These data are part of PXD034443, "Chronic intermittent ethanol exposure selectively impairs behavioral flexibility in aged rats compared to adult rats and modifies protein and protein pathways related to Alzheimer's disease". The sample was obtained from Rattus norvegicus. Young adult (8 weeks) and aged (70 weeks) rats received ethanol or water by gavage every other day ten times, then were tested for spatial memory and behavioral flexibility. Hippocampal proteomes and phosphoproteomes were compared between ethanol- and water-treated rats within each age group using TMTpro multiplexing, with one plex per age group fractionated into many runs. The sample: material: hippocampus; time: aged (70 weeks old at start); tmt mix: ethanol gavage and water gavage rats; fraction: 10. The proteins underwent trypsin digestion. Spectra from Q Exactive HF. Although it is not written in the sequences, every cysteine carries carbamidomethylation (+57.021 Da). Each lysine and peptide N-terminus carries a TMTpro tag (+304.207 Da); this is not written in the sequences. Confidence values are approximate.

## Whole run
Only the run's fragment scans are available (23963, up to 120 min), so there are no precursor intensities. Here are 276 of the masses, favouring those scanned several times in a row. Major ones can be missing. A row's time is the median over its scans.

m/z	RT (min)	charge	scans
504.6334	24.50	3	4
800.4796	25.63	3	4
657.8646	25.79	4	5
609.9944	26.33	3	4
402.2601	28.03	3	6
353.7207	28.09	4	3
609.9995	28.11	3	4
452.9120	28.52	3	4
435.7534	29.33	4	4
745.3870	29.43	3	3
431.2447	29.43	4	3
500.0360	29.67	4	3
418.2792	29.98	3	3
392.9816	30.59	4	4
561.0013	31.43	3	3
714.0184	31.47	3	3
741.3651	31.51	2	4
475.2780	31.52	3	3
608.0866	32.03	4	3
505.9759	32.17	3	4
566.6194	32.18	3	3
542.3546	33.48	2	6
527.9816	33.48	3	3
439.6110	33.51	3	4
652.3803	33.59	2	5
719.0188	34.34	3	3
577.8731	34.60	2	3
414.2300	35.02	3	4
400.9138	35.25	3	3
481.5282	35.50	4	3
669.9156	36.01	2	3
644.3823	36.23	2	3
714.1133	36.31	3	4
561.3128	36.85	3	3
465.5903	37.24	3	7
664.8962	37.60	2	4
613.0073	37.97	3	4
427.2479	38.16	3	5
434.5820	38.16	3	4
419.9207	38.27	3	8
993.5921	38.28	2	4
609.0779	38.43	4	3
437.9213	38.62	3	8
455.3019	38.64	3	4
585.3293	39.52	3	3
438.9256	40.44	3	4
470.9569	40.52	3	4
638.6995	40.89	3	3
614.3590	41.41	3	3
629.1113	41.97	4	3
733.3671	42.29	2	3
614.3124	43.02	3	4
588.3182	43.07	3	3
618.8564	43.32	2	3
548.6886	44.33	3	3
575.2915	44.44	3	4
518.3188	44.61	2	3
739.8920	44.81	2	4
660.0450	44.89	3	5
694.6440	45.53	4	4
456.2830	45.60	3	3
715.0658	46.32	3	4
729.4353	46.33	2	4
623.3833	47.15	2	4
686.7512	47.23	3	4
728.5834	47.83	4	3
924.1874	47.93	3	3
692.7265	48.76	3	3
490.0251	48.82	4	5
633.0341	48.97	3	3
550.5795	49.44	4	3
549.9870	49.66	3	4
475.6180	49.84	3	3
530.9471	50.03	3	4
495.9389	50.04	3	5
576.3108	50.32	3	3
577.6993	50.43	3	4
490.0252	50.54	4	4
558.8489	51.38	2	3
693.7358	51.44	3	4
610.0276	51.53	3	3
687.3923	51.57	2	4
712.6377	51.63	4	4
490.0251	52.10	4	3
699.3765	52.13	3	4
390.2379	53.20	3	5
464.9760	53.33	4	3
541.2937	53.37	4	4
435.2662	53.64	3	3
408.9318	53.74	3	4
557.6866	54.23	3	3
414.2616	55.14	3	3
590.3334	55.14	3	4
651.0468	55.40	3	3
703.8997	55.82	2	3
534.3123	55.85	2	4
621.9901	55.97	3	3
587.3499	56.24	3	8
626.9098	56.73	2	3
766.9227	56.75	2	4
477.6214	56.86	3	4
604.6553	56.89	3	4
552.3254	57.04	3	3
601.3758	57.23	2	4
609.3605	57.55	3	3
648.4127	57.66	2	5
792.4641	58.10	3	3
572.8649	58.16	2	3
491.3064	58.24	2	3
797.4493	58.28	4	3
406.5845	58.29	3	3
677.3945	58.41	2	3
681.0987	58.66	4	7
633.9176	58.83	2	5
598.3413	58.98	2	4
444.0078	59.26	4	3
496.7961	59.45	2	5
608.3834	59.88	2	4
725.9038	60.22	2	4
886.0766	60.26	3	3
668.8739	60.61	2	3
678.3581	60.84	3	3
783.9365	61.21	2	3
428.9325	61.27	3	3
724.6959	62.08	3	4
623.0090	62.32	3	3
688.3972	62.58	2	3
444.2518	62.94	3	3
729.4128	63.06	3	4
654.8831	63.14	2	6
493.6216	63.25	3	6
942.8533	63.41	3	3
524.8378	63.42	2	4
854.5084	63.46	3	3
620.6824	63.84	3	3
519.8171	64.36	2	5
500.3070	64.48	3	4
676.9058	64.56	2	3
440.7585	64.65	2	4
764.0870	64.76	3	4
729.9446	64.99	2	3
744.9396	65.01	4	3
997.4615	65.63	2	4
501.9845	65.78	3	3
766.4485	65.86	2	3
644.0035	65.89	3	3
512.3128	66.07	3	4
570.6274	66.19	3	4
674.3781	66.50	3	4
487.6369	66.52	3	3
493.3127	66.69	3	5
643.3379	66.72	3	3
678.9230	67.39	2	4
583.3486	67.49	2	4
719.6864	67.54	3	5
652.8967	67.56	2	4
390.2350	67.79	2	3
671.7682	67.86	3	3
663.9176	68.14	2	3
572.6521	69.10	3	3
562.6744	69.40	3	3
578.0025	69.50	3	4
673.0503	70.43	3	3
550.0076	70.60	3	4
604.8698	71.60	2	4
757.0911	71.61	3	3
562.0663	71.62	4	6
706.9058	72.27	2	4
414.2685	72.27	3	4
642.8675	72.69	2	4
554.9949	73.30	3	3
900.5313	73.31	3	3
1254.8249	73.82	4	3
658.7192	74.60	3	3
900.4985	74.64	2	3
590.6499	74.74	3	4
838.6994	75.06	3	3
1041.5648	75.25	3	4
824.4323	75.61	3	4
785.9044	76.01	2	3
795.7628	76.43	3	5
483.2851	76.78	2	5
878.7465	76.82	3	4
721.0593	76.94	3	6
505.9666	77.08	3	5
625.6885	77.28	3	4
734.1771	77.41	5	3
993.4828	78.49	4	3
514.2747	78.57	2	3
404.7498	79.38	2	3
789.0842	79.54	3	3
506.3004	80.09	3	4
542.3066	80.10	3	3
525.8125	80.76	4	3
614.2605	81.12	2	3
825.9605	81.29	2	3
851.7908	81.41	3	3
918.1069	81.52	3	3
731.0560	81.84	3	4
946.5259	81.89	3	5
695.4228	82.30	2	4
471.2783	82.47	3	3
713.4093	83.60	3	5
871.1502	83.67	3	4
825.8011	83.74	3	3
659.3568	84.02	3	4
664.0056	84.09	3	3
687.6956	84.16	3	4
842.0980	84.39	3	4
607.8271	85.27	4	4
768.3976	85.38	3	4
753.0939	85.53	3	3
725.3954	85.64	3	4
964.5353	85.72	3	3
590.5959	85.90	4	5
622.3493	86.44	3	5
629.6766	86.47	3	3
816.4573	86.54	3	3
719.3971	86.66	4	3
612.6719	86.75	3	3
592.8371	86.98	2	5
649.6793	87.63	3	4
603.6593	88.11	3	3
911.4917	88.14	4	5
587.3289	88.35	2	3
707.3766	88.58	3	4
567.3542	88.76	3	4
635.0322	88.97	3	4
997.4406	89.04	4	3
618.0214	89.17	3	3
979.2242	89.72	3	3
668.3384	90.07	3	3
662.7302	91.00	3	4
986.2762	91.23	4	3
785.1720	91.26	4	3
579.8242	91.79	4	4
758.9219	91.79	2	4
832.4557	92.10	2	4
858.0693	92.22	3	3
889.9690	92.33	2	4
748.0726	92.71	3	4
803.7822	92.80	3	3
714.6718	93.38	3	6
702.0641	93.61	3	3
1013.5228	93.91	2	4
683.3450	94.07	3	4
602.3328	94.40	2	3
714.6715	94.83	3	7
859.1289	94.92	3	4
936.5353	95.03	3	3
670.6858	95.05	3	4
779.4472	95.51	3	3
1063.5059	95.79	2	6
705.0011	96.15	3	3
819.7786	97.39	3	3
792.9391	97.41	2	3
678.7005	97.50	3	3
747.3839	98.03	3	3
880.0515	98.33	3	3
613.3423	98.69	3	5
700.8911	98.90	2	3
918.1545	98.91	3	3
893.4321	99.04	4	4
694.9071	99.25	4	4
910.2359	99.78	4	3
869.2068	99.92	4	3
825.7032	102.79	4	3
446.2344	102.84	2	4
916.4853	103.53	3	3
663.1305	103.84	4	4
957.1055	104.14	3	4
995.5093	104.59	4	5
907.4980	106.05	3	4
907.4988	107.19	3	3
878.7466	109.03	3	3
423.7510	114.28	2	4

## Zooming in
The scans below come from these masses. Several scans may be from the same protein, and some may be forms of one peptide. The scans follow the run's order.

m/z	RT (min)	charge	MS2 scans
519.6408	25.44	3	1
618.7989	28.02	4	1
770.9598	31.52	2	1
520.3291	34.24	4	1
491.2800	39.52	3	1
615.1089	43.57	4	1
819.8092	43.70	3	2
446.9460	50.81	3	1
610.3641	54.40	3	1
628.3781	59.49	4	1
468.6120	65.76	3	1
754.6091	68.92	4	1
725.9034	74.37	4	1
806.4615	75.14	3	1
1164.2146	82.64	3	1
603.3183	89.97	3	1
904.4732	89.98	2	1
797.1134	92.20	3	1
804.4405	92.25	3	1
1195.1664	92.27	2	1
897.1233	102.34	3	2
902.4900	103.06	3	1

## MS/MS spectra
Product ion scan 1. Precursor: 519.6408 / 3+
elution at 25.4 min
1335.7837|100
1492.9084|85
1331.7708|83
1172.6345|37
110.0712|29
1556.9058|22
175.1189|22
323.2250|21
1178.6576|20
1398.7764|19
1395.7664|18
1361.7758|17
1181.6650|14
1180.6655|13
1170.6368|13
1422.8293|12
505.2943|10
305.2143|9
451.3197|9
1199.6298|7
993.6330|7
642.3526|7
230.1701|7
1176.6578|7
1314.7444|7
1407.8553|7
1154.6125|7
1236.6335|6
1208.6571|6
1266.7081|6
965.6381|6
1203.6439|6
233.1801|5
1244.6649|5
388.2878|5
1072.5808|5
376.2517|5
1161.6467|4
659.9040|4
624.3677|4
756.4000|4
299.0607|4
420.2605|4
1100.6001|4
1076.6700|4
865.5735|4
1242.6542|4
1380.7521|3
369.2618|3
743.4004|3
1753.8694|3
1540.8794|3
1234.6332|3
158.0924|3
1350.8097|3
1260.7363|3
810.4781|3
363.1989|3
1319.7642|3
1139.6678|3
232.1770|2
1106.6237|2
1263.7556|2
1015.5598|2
Assigned peaks: {"y1+": 175.1189, "b1++": 369.2618, "b2+": 865.5735, "b3+": 993.6330, "y1-NH3+": 158.0924, "y6-CH4SO+": 756.4000, "b4-CH4SO+": 1076.6700, "a3+": 965.6381, "parent+": 1556.9058, "tag ion": 305.2143}
Interpretation: KQQM(+15.99)LER
Conf.: 0.90
Also possible: none in contention

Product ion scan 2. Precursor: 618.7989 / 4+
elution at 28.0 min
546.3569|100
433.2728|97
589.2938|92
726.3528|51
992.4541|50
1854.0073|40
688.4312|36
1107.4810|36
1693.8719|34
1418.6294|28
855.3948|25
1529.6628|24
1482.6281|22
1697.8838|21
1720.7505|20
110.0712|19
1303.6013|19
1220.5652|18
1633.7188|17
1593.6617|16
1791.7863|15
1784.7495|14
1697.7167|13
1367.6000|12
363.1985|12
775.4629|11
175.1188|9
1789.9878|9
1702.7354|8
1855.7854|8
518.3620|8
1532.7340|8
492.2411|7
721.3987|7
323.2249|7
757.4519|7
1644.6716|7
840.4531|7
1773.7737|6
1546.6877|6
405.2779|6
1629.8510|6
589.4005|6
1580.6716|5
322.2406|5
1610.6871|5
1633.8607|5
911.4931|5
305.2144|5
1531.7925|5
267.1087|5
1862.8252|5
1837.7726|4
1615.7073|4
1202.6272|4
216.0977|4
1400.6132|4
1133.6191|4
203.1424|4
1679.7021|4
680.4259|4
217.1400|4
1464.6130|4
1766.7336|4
Assigned peaks: {"y1+": 175.1188, "y3+": 363.1985, "y4+": 492.2411, "y5+": 589.2938, "y6+": 726.3528, "y7+": 855.3948, "y8+": 992.4541, "y9+": 1107.4810, "y10+": 1220.5652, "y11+": 1367.6000, "y12+": 1482.6281, "y13+": 1610.6871, "y14+": 1697.7167, "y15+": 1784.7495, "y16+": 1855.7854, "b1+": 433.2728, "b2+": 546.3569, "b4+": 688.4312, "b5+": 775.4629, "y11-CH4SO+": 1303.6013, "y12-CH4SO+": 1418.6294, "y12-H2O+": 1464.6130, "y13-CH4SO+": 1546.6877, "y13-NH3+": 1593.6617, "y14-CH4SO+": 1633.7188, "y14-H2O+": 1679.7021, "y15-CH4SO+": 1720.7505, "y15-H2O+": 1766.7336, "y16-CH4SO+": 1791.7863, "y16-H2O+": 1837.7726, "y17-CH4SO+": 1862.8252, "b5-H2O+": 757.4519, "a1+": 405.2779, "a2+": 518.3620, "a3+": 589.4005, "SQ internal": 216.0977, "HE internal": 267.1087, "H immonium": 110.0712, "tag ion": 305.2144}
Interpretation: QLAASSQDM(+15.99)IDHEHPESTR
Conf.: 0.99
Also possible: none in contention

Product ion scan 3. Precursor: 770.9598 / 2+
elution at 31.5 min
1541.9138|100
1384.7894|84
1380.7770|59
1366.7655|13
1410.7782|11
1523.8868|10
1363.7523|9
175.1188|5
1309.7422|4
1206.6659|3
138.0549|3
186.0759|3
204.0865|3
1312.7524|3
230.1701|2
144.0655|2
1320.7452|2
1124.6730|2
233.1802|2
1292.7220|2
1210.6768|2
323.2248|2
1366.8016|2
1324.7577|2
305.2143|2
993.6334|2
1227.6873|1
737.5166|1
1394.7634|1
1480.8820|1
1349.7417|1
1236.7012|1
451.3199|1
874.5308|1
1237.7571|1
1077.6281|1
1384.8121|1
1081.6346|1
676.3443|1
Assigned peaks: {"y1+": 175.1188, "y5+": 676.3443, "b1+": 737.5166, "b3+": 993.6334, "b4+": 1124.6730, "b5+": 1237.7571, "b6+": 1366.8016, "tag ion": 305.2143}
Interpretation: KQQMLER
Conf.: 0.90
Also possible: none in contention

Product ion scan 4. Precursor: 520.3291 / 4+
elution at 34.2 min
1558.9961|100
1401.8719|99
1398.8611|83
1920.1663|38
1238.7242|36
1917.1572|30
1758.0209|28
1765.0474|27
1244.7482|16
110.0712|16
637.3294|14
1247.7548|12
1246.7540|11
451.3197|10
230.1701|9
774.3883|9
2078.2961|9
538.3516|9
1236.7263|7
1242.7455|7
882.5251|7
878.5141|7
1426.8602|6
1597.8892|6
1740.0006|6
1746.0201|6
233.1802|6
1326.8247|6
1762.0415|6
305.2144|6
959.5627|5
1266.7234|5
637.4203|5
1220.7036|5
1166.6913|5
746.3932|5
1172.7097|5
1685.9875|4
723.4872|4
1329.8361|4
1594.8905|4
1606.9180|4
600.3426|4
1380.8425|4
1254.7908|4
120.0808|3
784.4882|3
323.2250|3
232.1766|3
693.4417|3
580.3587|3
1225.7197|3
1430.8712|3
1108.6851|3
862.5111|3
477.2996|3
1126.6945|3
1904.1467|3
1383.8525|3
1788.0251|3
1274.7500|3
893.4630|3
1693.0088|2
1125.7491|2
Assigned peaks: {"y1+": 451.3197, "parent+++": 693.4417, "parent+": 2078.2961, "tag ion": 305.2144}
Interpretation: KLDDDKK
Conf.: 0.60
Also possible: none in contention

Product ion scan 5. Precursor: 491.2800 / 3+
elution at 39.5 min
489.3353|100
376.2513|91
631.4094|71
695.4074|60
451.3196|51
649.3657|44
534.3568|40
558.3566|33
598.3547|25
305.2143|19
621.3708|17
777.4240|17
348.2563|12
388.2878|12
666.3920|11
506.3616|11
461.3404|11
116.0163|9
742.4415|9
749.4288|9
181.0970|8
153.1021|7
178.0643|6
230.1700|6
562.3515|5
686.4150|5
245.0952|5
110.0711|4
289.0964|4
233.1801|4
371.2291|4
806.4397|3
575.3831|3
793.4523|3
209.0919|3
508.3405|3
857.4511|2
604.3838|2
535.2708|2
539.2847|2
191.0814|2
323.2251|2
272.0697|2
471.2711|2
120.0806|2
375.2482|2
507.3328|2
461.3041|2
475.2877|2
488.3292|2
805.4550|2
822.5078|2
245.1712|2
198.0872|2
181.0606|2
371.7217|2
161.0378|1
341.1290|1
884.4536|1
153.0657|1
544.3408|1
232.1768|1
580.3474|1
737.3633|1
Assigned peaks: {"y1+": 451.3196, "y2+": 598.3547, "y3+": 695.4074, "b1+": 376.2513, "b2+": 489.3353, "b3+": 649.3657, "b4+": 777.4240, "y2-CH4SO+": 534.3568, "y2-H2O+": 580.3474, "y3-CH4SO+": 631.4094, "y4-H2O+": 805.4550, "y4-NH3+": 806.4397, "b5-NH3+": 857.4511, "a1+": 348.2563, "a2+": 461.3404, "a3+": 621.3708, "a4+": 749.4288, "PM(+15.99) internal": 245.0952, "CQ internal": 289.0964, "tag ion": 305.2143}
Interpretation: ALCQPM(+15.99)K
Conf.: 0.99
Also possible: none in contention

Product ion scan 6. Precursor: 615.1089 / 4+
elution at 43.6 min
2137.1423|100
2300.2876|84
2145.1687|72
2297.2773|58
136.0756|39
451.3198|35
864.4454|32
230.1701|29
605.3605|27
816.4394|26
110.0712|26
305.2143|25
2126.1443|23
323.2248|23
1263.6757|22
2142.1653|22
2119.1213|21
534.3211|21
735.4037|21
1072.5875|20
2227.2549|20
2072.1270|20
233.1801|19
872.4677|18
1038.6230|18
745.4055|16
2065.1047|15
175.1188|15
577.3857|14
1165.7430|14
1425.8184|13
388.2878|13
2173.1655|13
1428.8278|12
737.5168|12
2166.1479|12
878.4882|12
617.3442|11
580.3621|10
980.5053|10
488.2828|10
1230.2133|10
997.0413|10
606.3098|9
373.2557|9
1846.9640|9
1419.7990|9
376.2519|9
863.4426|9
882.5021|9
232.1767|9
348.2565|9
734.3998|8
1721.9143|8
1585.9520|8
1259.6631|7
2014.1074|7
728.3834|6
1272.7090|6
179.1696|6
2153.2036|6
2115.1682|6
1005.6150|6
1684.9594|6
Assigned peaks: {"y1+": 451.3198, "y2+": 580.3621, "y4+": 872.4677, "y6+": 1419.7990, "b1+": 737.5168, "b3+": 1038.6230, "b5+": 1585.9520, "Y immonium": 136.0756, "tag ion": 305.2143}
Interpretation: KWDKDEYEK
Conf.: 0.90
Also possible: none in contention

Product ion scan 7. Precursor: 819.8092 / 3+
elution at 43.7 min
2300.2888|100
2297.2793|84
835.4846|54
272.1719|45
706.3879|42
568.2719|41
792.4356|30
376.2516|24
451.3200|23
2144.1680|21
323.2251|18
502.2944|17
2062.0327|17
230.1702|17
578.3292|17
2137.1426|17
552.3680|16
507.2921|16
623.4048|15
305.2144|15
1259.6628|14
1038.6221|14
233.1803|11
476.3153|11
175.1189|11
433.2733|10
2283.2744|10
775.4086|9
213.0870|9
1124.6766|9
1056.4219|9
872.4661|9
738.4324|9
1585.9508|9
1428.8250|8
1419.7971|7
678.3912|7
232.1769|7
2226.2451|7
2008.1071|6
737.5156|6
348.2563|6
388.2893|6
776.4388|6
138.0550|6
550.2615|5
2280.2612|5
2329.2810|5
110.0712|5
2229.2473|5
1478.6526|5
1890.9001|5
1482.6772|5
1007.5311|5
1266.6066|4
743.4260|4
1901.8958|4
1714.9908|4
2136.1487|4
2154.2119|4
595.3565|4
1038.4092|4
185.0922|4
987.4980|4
Same neutral mass as scan 6, in a different charge state and at about the same time. Recurring here: that scan's b1+, b3+, b5+, y1+, y4+ and y6+.
Assigned peaks: {"y1+": 451.3200, "y3+": 743.4260, "y4+": 872.4661, "y5+": 987.4980, "y6+": 1419.7971, "b1+": 737.5156, "b3+": 1038.6221, "b5+": 1585.9508, "b6+": 1714.9908, "tag ion": 305.2144}
Interpretation: KWDKDEYEK
Conf.: 0.90
Also possible: none in contention

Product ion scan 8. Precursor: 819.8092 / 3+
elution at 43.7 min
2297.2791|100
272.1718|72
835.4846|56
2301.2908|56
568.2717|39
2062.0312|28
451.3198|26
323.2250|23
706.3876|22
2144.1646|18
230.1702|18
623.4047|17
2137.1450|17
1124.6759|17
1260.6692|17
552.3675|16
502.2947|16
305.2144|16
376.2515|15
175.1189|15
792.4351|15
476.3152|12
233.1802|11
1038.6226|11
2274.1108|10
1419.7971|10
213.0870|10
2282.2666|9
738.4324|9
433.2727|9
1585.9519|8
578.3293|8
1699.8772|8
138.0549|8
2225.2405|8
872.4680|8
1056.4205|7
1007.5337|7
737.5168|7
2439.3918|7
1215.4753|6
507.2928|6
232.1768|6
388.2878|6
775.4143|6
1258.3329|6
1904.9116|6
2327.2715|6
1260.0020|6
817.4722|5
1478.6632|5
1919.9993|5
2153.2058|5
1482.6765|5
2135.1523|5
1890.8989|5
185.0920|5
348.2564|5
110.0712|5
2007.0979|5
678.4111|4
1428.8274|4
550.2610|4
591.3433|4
The same precursor as scan 7 and at about the same time. Recurring here: that scan's b1+, b3+, b5+, y1+, y4+ and y6+.
Assigned peaks: {"y1+": 451.3198, "y4+": 872.4680, "y6+": 1419.7971, "b1+": 737.5168, "b3+": 1038.6226, "b5+": 1585.9519, "b8+": 2007.0979, "tag ion": 305.2144}
Interpretation: KWDKDEYEK
Conf.: 0.90
Also possible: none in contention

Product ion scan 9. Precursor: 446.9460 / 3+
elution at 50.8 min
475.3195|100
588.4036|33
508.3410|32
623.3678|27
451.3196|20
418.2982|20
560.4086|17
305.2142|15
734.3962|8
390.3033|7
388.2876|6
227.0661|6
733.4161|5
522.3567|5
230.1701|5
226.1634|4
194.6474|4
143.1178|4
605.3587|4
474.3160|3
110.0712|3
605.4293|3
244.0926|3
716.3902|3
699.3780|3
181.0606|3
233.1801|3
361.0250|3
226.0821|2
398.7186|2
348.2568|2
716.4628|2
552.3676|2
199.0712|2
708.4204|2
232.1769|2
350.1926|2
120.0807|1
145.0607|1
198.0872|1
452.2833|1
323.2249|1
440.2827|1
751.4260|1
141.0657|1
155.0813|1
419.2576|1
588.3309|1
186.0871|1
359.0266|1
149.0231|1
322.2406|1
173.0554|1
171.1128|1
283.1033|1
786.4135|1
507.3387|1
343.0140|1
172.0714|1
Assigned peaks: {"y1+": 451.3196, "y1++": 226.1634, "y2+": 508.3410, "y3+": 623.3678, "y4+": 751.4260, "b1+": 418.2982, "b2+": 475.3195, "b3+": 588.4036, "b4+": 716.4628, "y3-H2O+": 605.3587, "y4-H2O+": 733.4161, "y4-NH3+": 734.3962, "a1+": 390.3033, "a3+": 560.4086, "GL-CO internal": 143.1178, "DG-CO internal": 145.0607, "GL internal": 171.1128, "DG internal": 173.0554, "QD internal": 244.0926, "tag ion": 305.2142}
Interpretation: LGLQDGK
Conf.: 0.99
Also possible: none in contention

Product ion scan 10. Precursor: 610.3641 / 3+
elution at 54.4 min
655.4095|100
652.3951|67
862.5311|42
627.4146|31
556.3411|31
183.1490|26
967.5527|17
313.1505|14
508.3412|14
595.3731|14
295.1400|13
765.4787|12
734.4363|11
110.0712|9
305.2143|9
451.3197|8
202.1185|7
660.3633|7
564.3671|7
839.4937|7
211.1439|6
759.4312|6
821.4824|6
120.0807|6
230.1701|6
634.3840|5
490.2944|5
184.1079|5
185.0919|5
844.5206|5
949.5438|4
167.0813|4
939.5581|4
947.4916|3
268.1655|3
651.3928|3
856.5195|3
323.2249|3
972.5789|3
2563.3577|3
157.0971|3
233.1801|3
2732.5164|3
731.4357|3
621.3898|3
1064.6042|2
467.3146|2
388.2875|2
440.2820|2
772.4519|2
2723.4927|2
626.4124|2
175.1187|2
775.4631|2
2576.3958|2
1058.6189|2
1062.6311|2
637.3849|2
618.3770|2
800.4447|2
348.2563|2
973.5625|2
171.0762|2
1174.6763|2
Assigned peaks: {"y1+": 451.3197, "y2+": 508.3412, "y3+": 595.3731, "y4+": 652.3951, "y5+": 765.4787, "y6+": 862.5311, "y9+": 1174.6763, "b3+": 556.3411, "b4+": 655.4095, "b6+": 839.4937, "b7+": 967.5527, "b8+": 1064.6042, "y4-H2O+": 634.3840, "y6-H2O+": 844.5206, "y7-H2O+": 972.5789, "y7-NH3+": 973.5625, "b6-H2O+": 821.4824, "b7-H2O+": 949.5438, "a4+": 627.4146, "a7+": 939.5581, "GV internal": 157.0971, "PS-H2O internal": 167.0813, "PI-CO internal": 183.1490, "PS internal": 185.0919, "PI internal": 211.1439, "PIG internal": 268.1655, "PSQ-H2O internal": 295.1400, "PSQ internal": 313.1505, "tag ion": 305.2143}
Interpretation: PPGVPSQPIGSGK
Conf.: 0.99
Also possible: none in contention

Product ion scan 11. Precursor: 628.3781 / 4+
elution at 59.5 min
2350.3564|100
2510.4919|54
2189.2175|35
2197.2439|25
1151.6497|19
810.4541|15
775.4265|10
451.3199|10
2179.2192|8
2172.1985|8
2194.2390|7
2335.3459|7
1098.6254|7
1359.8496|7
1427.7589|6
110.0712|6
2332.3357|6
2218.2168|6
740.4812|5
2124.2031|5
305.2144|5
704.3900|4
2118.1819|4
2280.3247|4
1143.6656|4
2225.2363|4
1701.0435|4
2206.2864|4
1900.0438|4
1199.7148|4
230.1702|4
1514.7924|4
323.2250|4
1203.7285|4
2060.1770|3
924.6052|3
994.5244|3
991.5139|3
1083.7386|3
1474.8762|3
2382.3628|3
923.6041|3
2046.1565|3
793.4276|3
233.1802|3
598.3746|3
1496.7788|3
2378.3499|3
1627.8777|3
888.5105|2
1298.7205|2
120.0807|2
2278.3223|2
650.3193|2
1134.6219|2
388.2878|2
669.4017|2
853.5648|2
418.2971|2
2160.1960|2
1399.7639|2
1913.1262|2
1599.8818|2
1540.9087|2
Assigned peaks: {"y1+": 451.3199, "y4+": 1083.7386, "y6+": 1359.8496, "y7+": 1474.8762, "y9+": 1701.0435, "y11+": 1913.1262, "b2+": 598.3746, "b4+": 810.4541, "b7+": 1151.6497, "b8+": 1298.7205, "b9+": 1427.7589, "b10+": 1514.7924, "b11+": 1627.8777, "b12+": 2060.1770, "b4-NH3+": 793.4276, "b7-NH3+": 1134.6219, "b10-H2O+": 1496.7788, "a9+": 1399.7639, "a11+": 1599.8818, "parent+": 2510.4919, "H immonium": 110.0712, "F immonium": 120.0807, "tag ion": 305.2144}
Interpretation: HRPDLLDFESLKK
Conf.: 0.99
Also possible: none in contention

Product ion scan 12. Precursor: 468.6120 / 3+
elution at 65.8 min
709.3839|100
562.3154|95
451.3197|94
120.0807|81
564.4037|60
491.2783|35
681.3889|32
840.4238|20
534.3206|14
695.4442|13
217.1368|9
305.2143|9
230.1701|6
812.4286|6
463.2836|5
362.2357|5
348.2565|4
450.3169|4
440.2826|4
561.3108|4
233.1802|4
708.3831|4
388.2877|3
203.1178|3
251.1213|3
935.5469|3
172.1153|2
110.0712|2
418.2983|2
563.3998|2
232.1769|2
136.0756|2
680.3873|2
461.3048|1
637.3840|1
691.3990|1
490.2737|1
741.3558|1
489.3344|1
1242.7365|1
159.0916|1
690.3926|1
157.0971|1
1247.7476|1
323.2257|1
Assigned peaks: {"y1+": 451.3197, "y2+": 564.4037, "y3+": 695.4442, "b1+": 362.2357, "b2+": 491.2783, "b3+": 562.3154, "b4+": 709.3839, "b5+": 840.4238, "a2+": 463.2836, "a3+": 534.3206, "a4+": 681.3889, "a5+": 812.4286, "F immonium": 120.0807, "tag ion": 305.2143}
Interpretation: GEAFMLK
Conf.: 0.99
Also possible: none in contention

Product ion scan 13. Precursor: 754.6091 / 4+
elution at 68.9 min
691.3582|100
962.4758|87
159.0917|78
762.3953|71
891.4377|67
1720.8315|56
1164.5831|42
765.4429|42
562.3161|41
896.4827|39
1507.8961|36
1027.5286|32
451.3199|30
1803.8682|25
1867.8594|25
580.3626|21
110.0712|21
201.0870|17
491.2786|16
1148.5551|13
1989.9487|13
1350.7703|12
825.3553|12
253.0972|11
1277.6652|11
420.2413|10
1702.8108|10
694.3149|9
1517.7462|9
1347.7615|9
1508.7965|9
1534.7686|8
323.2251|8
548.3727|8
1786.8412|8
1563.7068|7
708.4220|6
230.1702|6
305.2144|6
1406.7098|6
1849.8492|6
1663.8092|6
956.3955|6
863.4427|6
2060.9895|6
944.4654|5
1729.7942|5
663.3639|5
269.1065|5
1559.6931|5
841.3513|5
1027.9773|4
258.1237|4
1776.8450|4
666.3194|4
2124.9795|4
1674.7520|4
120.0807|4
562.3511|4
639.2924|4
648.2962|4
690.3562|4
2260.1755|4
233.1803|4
Assigned peaks: {"y1+": 451.3199, "y2+": 580.3626, "y3+": 708.4220, "y4+": 765.4429, "y5+": 896.4827, "y6+": 1027.5286, "y7+": 1164.5831, "y8+": 1277.6652, "y9+": 1406.7098, "y10+": 1534.7686, "y11+": 1663.8092, "y12+": 1720.8315, "y13+": 1867.8594, "y15+": 2124.9795, "b1+": 420.2413, "b2+": 491.2786, "b3+": 562.3161, "b4+": 691.3582, "b5+": 762.3953, "b6+": 891.4377, "b7+": 962.4758, "b8+": 1148.5551, "y2-H2O+": 562.3511, "y10-NH3+": 1517.7462, "y12-H2O+": 1702.8108, "y13-CH4SO+": 1803.8682, "y13-H2O+": 1849.8492, "y14-CH4SO+": 1989.9487, "y15-CH4SO+": 2060.9895, "b7-H2O+": 944.4654, "b13-CH4SO+": 1674.7520, "a4+": 663.3639, "a6+": 863.4427, "AE internal": 201.0870, "AW internal": 258.1237, "HM internal": 269.1065, "H immonium": 110.0712, "W immonium": 159.0917, "tag ion": 305.2144}
Interpretation: DAAEAEAWM(+15.99)GEQELHMMGQEK
Conf.: 0.99
Also possible: none in contention

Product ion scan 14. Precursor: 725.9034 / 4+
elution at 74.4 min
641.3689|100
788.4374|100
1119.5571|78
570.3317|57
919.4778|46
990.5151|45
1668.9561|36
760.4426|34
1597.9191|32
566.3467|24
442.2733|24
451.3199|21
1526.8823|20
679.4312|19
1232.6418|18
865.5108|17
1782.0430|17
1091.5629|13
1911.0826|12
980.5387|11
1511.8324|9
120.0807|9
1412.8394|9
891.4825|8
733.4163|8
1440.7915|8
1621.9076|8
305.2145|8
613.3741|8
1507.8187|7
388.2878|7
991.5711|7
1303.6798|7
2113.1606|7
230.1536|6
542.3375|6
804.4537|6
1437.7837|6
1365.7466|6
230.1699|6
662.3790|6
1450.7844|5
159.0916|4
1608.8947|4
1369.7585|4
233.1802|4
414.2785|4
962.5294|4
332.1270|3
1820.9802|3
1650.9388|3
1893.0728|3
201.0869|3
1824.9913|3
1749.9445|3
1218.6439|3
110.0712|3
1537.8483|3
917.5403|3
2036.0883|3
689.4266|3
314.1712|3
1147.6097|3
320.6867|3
Assigned peaks: {"y1+": 451.3199, "y2+": 566.3467, "y3+": 679.4312, "y4+": 865.5108, "y5+": 980.5387, "y6+": 1412.8394, "y7+": 1526.8823, "y8+": 1597.9191, "y9+": 1668.9561, "y10+": 1782.0430, "y11+": 1911.0826, "y12++": 991.5711, "y13+": 2113.1606, "b1+": 442.2733, "b2+": 570.3317, "b3+": 641.3689, "b4+": 788.4374, "b5+": 919.4778, "b6+": 990.5151, "b7+": 1119.5571, "b8+": 1232.6418, "b9+": 1303.6798, "b13+": 2036.0883, "y5-H2O+": 962.5294, "y9-H2O+": 1650.9388, "y11-H2O+": 1893.0728, "a1+": 414.2785, "a2+": 542.3375, "a3+": 613.3741, "a4+": 760.4426, "a5+": 891.4825, "a7+": 1091.5629, "AE internal": 201.0869, "AEL internal": 314.1712, "MAE internal": 332.1270, "NKD internal": 662.3790, "AANK internal": 689.4266, "ANKD internal": 733.4163, "H immonium": 110.0712, "F immonium": 120.0807, "W immonium": 159.0916, "tag ion": 305.2145}
Interpretation: HQAFMAELAANKDWLDK
Conf.: 0.99
Also possible: none in contention

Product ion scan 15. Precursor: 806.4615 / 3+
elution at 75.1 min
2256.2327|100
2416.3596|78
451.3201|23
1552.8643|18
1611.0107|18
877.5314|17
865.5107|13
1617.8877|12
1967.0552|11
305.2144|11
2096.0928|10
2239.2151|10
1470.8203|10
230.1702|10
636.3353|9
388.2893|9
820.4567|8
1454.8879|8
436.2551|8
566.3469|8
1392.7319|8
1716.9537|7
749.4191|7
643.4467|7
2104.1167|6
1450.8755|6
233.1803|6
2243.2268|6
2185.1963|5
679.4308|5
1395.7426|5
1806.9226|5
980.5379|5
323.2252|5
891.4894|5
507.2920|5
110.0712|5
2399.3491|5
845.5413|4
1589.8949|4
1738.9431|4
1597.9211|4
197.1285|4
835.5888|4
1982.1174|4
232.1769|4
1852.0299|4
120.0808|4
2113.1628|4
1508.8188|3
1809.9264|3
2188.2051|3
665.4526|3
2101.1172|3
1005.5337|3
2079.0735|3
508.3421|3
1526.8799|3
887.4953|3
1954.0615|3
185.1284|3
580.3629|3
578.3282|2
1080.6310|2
Compared with scan 14, the neutral mass is about 483.22 Da lighter. Shared peaks include scan 14's y1+, y2+, y3+, y4+, y5+, y7+ and y8+. Shifted by that mass: scan 14's b5+ to 436.2551 (b1+ here), b6+ to 507.2920 (b2+ here), b7+ to 636.3353 (b3+ here), b8+ to 749.4191 (b4+ here), b9+ to 820.4567 (b5+ here).
Assigned peaks: {"y1+": 451.3201, "y2+": 566.3469, "y3+": 679.4308, "y4+": 865.5107, "y5+": 980.5379, "y7+": 1526.8799, "y8+": 1597.9211, "y12+": 1982.1174, "b1+": 436.2551, "b2+": 507.2920, "b3+": 636.3353, "b4+": 749.4191, "b5+": 820.4567, "b6+": 891.4894, "b7+": 1005.5337, "b9+": 1552.8643, "b10+": 1738.9431, "b11+": 1852.0299, "b12+": 1967.0552, "tag ion": 305.2144}
Interpretation: MAELAANKDWLDK
Conf.: 0.99
Also possible: none in contention

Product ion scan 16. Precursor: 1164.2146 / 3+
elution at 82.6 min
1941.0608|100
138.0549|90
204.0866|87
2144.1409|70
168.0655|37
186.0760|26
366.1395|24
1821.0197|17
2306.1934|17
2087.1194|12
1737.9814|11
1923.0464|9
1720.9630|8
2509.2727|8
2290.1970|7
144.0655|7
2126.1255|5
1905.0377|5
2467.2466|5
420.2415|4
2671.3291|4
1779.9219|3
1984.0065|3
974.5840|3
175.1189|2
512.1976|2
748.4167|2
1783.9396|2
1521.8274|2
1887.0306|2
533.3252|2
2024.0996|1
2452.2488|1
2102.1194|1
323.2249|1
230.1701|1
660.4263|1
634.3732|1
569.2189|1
Assigned peaks: {"y1+": 175.1189, "b1+": 420.2415, "b2+": 533.3252, "b3+": 634.3732, "b4+": 748.4167, "b6+": 974.5840, "ox HexNAc fragment": 138.0549, "ox HexNAc fragment": 144.0655, "ox HexNAc-2H2O": 168.0655, "ox HexNAc-H2O": 186.0760, "ox HexNAc": 204.0866, "ox HexHexNAc": 366.1395, "ox HexHexNAcFuc": 512.1976, "Y0+": 1737.9814, "Y1+": 1941.0608, "Y1+Fuc+": 2087.1194, "Y2+": 2144.1409, "Y2+Fuc+": 2290.1970, "Y3+": 2306.1934}
Interpretation: DITNLINNTFIR with an N-glycan of about 1753 Da, composition not settled
Conf.: 0.90
Also possible: none in contention

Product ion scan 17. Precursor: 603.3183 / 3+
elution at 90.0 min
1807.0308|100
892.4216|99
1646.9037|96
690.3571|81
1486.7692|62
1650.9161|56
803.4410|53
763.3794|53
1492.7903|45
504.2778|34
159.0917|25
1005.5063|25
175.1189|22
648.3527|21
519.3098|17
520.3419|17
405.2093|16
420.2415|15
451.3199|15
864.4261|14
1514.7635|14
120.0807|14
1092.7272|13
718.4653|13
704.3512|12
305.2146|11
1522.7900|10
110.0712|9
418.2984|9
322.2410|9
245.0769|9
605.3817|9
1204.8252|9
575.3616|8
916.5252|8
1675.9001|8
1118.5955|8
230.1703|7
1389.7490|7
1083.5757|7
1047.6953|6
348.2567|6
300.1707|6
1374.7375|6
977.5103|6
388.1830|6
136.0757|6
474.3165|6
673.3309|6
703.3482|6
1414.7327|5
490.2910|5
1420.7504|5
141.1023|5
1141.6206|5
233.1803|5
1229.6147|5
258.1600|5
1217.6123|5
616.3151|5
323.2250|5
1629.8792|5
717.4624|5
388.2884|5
Assigned peaks: {"y1+": 175.1189, "y3+": 405.2093, "y4+": 504.2778, "y5+": 690.3571, "y6+": 803.4410, "y7+": 916.5252, "b1+": 420.2415, "b2+": 519.3098, "b3+": 648.3527, "b4+": 763.3794, "b5+": 892.4216, "b6+": 1005.5063, "b7+": 1118.5955, "y3-NH3+": 388.1830, "y5-NH3+": 673.3309, "b10-H2O+": 1486.7692, "a5+": 864.4261, "a6+": 977.5103, "ED internal": 245.0769, "LW internal": 300.1707, "W immonium": 159.0917, "tag ion": 305.2146}
Interpretation: DVEDEILWVTER
Conf.: 0.99
Also possible: none in contention

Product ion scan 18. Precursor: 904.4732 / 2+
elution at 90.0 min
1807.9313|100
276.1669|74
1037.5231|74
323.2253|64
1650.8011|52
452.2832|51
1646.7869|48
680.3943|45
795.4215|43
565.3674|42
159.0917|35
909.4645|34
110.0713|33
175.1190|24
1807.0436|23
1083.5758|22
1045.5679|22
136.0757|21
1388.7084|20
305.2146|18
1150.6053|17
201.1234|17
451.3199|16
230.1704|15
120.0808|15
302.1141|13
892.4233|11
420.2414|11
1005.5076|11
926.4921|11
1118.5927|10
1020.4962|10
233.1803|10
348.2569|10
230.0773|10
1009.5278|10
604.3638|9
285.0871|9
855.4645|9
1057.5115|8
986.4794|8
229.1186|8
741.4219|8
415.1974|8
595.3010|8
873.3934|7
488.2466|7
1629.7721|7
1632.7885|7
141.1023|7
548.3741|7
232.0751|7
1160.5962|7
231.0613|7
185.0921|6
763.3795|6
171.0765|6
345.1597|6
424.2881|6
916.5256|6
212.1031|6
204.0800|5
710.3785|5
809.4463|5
The same neutral mass as scan 17, at another charge and at about the same time. The peaks in common include that scan's b1+, b4+, b5+, b6+, b7+, y1+ and y7+.
Assigned peaks: {"y1+": 175.1190, "y7+": 916.5256, "y8+": 1045.5679, "y9+": 1160.5962, "y11+": 1388.7084, "b1+": 420.2414, "b4+": 763.3795, "b5+": 892.4233, "b6+": 1005.5076, "b7+": 1118.5927, "parent+": 1807.9313, "W immonium": 159.0917, "tag ion": 305.2146}
Interpretation: DVEDEILWVTER
Conf.: 0.90
Also possible: none in contention

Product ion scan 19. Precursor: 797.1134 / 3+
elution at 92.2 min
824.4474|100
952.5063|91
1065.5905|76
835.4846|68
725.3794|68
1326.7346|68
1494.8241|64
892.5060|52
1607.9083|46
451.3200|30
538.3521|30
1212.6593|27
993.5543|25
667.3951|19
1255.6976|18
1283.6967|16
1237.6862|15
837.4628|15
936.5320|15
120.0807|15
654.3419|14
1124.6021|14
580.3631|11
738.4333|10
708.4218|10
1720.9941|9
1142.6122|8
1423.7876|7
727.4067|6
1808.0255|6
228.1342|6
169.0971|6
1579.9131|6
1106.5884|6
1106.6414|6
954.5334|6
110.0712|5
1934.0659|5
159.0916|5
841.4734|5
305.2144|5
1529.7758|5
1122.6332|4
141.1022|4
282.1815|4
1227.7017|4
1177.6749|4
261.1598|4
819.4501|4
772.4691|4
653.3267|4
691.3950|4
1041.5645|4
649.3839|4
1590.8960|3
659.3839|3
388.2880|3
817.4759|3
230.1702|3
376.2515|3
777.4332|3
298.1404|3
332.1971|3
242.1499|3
Assigned peaks: {"y1+": 451.3200, "y2+": 538.3521, "y3+": 667.3951, "y4+": 738.4333, "y5+": 835.4846, "y6+": 892.5060, "y7+": 993.5543, "y8+": 1106.6414, "y9+": 1177.6749, "b1+": 376.2515, "b3+": 654.3419, "b4+": 725.3794, "b5+": 824.4474, "b6+": 952.5063, "b7+": 1065.5905, "b8+": 1212.6593, "b9+": 1283.6967, "y3-H2O+": 649.3839, "y5-H2O+": 817.4759, "a9+": 1255.6976, "PA-CO internal": 141.1022, "PA internal": 169.0971, "VQ internal": 228.1342, "QL internal": 242.1499, "LF internal": 261.1598, "PAE internal": 298.1404, "LFA internal": 332.1971, "F immonium": 120.0807, "tag ion": 305.2144}
Interpretation: AYDAVQLFALTGPAESK
Conf.: 0.99
Also possible: none in contention

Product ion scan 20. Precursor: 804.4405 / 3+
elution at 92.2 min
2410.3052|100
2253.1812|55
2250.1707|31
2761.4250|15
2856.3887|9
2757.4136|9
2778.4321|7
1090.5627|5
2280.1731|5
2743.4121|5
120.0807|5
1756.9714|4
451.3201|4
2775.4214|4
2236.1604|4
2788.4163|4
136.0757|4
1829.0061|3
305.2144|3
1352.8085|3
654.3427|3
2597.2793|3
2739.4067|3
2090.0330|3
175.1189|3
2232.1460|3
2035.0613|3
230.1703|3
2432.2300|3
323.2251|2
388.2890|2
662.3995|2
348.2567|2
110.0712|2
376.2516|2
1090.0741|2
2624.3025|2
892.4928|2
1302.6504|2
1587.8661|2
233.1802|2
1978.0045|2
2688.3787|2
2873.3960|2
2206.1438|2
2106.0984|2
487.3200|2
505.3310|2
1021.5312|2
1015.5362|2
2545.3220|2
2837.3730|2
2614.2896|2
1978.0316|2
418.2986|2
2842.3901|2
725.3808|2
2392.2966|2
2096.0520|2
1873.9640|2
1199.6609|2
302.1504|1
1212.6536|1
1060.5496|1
Assigned peaks: {"y1+": 451.3201, "y7+": 1015.5362, "y9+": 1199.6609, "y12+": 1587.8661, "b1+": 376.2516, "b3+": 654.3427, "b4+": 725.3808, "b8+": 1212.6536, "b15+": 1873.9640, "a1+": 348.2567, "F immonium": 120.0807, "Y immonium": 136.0757, "tag ion": 305.2144}
Interpretation: AYDAVQLFALTGPAESK with a sodium ion in place of a proton (+21.982 Da); the site is not settled
Conf.: 0.40
Also possible: none in contention

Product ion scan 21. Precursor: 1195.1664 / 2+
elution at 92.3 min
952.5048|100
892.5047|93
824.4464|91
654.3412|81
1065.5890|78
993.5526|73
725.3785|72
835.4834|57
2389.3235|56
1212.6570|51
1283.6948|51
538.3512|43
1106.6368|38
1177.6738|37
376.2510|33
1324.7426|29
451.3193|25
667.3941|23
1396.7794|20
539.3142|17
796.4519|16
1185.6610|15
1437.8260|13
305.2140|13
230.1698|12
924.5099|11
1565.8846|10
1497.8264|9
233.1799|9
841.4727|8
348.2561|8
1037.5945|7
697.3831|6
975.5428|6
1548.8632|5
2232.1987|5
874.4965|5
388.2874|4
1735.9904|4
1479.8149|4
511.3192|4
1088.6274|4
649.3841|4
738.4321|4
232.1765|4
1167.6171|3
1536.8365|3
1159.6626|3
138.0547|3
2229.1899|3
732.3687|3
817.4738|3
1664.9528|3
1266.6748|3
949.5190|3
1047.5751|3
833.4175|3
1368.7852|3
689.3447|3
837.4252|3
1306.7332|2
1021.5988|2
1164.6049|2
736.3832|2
Same neutral mass as scan 19, in a different charge state and at about the same time. Recurring here: that scan's y2+, y3+, y4+, y5+, y6+, y7+, y8+ and y9+.
Assigned peaks: {"y1+": 451.3193, "y2+": 538.3512, "y3+": 667.3941, "y4+": 738.4321, "y5+": 835.4834, "y6+": 892.5047, "y7+": 993.5526, "y8+": 1106.6368, "y9+": 1177.6738, "y10+": 1324.7426, "y11+": 1437.8260, "y12+": 1565.8846, "y13+": 1664.9528, "y14+": 1735.9904, "b1+": 376.2510, "b2+": 539.3142, "b3+": 654.3412, "b4+": 725.3785, "b5+": 824.4464, "b6+": 952.5048, "b7+": 1065.5890, "b8+": 1212.6570, "b9+": 1283.6948, "b10+": 1396.7794, "b11+": 1497.8264, "y3-H2O+": 649.3841, "y5-H2O+": 817.4738, "y6-H2O+": 874.4965, "y7-H2O+": 975.5428, "y8-H2O+": 1088.6274, "y9-H2O+": 1159.6626, "y10-H2O+": 1306.7332, "y12-NH3+": 1548.8632, "b7-H2O+": 1047.5751, "b9-NH3+": 1266.6748, "b11-H2O+": 1479.8149, "b12-H2O+": 1536.8365, "a1+": 348.2561, "a2+": 511.3192, "a4+": 697.3831, "a5+": 796.4519, "a6+": 924.5099, "a7+": 1037.5945, "a10+": 1368.7852, "parent+": 2389.3235, "tag ion": 305.2140}
Interpretation: AYDAVQLFALTGPAESK
Conf.: 0.99
Also possible: none in contention

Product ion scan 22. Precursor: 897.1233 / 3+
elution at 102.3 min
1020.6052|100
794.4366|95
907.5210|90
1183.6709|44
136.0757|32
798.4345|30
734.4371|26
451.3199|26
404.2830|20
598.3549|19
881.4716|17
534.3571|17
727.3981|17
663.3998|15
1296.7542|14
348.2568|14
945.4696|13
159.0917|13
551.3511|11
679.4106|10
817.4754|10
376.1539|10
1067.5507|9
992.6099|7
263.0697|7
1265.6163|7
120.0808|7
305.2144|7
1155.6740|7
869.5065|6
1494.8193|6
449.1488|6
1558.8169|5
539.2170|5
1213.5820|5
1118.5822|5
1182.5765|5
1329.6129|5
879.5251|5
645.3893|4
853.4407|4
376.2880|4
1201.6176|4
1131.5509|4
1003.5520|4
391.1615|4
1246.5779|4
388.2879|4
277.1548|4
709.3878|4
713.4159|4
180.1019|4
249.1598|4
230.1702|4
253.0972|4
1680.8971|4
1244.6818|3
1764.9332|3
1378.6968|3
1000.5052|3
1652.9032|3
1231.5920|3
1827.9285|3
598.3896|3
Assigned peaks: {"y1+": 451.3199, "y2+": 598.3549, "y3+": 727.3981, "y4+": 798.4345, "b1+": 404.2830, "b2+": 551.3511, "b3+": 679.4106, "b4+": 794.4366, "b5+": 907.5210, "b6+": 1020.6052, "b7+": 1183.6709, "b8+": 1296.7542, "y2-CH4SO+": 534.3571, "y3-CH4SO+": 663.3998, "y3-H2O+": 709.3878, "y4-CH4SO+": 734.4371, "y8-CH4SO+": 1329.6129, "a1+": 376.2880, "a5+": 879.5251, "a6+": 992.6099, "a7+": 1155.6740, "LY-CO internal": 249.1598, "LY internal": 277.1548, "FQD internal": 391.1615, "F immonium": 120.0808, "Y immonium": 136.0757, "W immonium": 159.0917, "tag ion": 305.2144}
Interpretation: VFQDLLYLMDWM(+31.99)AEM(+15.99)K
Conf.: 0.90
Also possible: none in contention

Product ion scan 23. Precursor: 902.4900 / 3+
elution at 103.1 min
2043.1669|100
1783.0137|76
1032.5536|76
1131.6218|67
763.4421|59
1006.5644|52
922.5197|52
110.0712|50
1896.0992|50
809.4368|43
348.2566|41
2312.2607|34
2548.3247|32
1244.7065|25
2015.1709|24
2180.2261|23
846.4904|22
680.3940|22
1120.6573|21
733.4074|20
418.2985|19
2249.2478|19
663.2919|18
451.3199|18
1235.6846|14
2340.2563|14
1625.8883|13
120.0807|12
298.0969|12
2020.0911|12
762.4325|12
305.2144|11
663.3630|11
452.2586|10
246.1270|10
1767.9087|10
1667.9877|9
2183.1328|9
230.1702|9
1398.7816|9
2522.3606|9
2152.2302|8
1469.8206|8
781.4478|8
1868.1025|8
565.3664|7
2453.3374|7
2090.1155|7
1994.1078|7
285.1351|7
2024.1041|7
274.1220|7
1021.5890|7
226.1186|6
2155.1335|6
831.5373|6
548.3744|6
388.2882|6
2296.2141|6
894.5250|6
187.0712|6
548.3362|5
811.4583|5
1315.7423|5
Assigned peaks: {"y5+": 663.2919, "b1+": 418.2985, "b2+": 565.3664, "b3+": 680.3940, "b4+": 809.4368, "b5+": 922.5197, "b6+": 1021.5890, "b7+": 1120.6573, "b8+": 1235.6846, "b9+": 1667.9877, "b10+": 1783.0137, "b11+": 1896.0992, "b12+": 2043.1669, "b13+": 2180.2261, "b14+": 2340.2563, "b15+": 2453.3374, "b16-H2O+": 2522.3606, "a5+": 894.5250, "a11+": 1868.1025, "a12+": 2015.1709, "a13+": 2152.2302, "a14+": 2312.2607, "CL-CO internal": 246.1270, "CL internal": 274.1220, "FH internal": 285.1351, "HC internal": 298.0969, "DK internal": 548.3362, "DKD internal": 663.3630, "VDKD internal": 762.4325, "H immonium": 110.0712, "F immonium": 120.0807, "tag ion": 305.2144}
Interpretation: LFDELVVDKDLFHCLSF
Conf.: 0.99
Also possible: none in contention

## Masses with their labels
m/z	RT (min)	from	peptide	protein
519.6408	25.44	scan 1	KQQM(+15.99)LER	Sptbn2
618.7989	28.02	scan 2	QLAASSQDM(+15.99)IDHEHPESTR	Sptbn2
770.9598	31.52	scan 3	KQQMLER	Sptbn2
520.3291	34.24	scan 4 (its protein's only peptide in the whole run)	KLDDDKK (uncertain)	Tcf4, if the peptide is right (rests on one peptide)
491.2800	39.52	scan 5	ALCQPM(+15.99)K	Sptbn2
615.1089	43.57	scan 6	KWDKDEYEK	Zmat2
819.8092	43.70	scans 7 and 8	KWDKDEYEK	Zmat2
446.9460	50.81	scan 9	LGLQDGK	Sptbn2
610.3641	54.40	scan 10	PPGVPSQPIGSGK	Dnm1
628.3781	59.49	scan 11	HRPDLLDFESLKK	Sptbn2
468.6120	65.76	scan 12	GEAFMLK	Mug1
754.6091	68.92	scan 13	DAAEAEAWM(+15.99)GEQELHMMGQEK	Sptbn2
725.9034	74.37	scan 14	HQAFMAELAANKDWLDK	Sptbn2
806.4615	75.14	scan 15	MAELAANKDWLDK	Sptbn2
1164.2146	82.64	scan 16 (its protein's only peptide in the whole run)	DITNLINNTFIR, glycosylated (about 1753 Da of glycan, composition uncertain)	Sort1 (rests on one peptide)
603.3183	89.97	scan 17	DVEDEILWVTER	Sptbn2
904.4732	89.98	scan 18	DVEDEILWVTER	Sptbn2
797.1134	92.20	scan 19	AYDAVQLFALTGPAESK	Gnaz
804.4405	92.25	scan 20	AYDAVQLFALTGPAESK with a sodium ion in place of a proton (+21.982 Da) (unlocalised) (only a guess)	Gnaz, if the peptide is right
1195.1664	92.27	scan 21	AYDAVQLFALTGPAESK	Gnaz
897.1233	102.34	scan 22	VFQDLLYLMDWM(+31.99)AEM(+15.99)K	Sptbn2
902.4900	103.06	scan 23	LFDELVVDKDLFHCLSF	Mug1

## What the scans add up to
- Scans 1, 2, 3, 5, 9, 11, 13, 14, 15, 17, 18 and 22: 10 peptides of Spectrin beta chain, non-erythrocytic 2 (Sptbn2, Q9QWN8). These scans cover residues 218-230, 536-551, 1319-1335, 1424-1430, 1472-1478, 1496-1507, 1596-1616, 1646-1664 and 2298-2304 of its 2388 residues.
- Scans 12 and 23: 2 peptides of Murinoglobulin-1 (Mug1, Q03626). These scans cover residues 73-89 and 818-824 of its 1487 residues.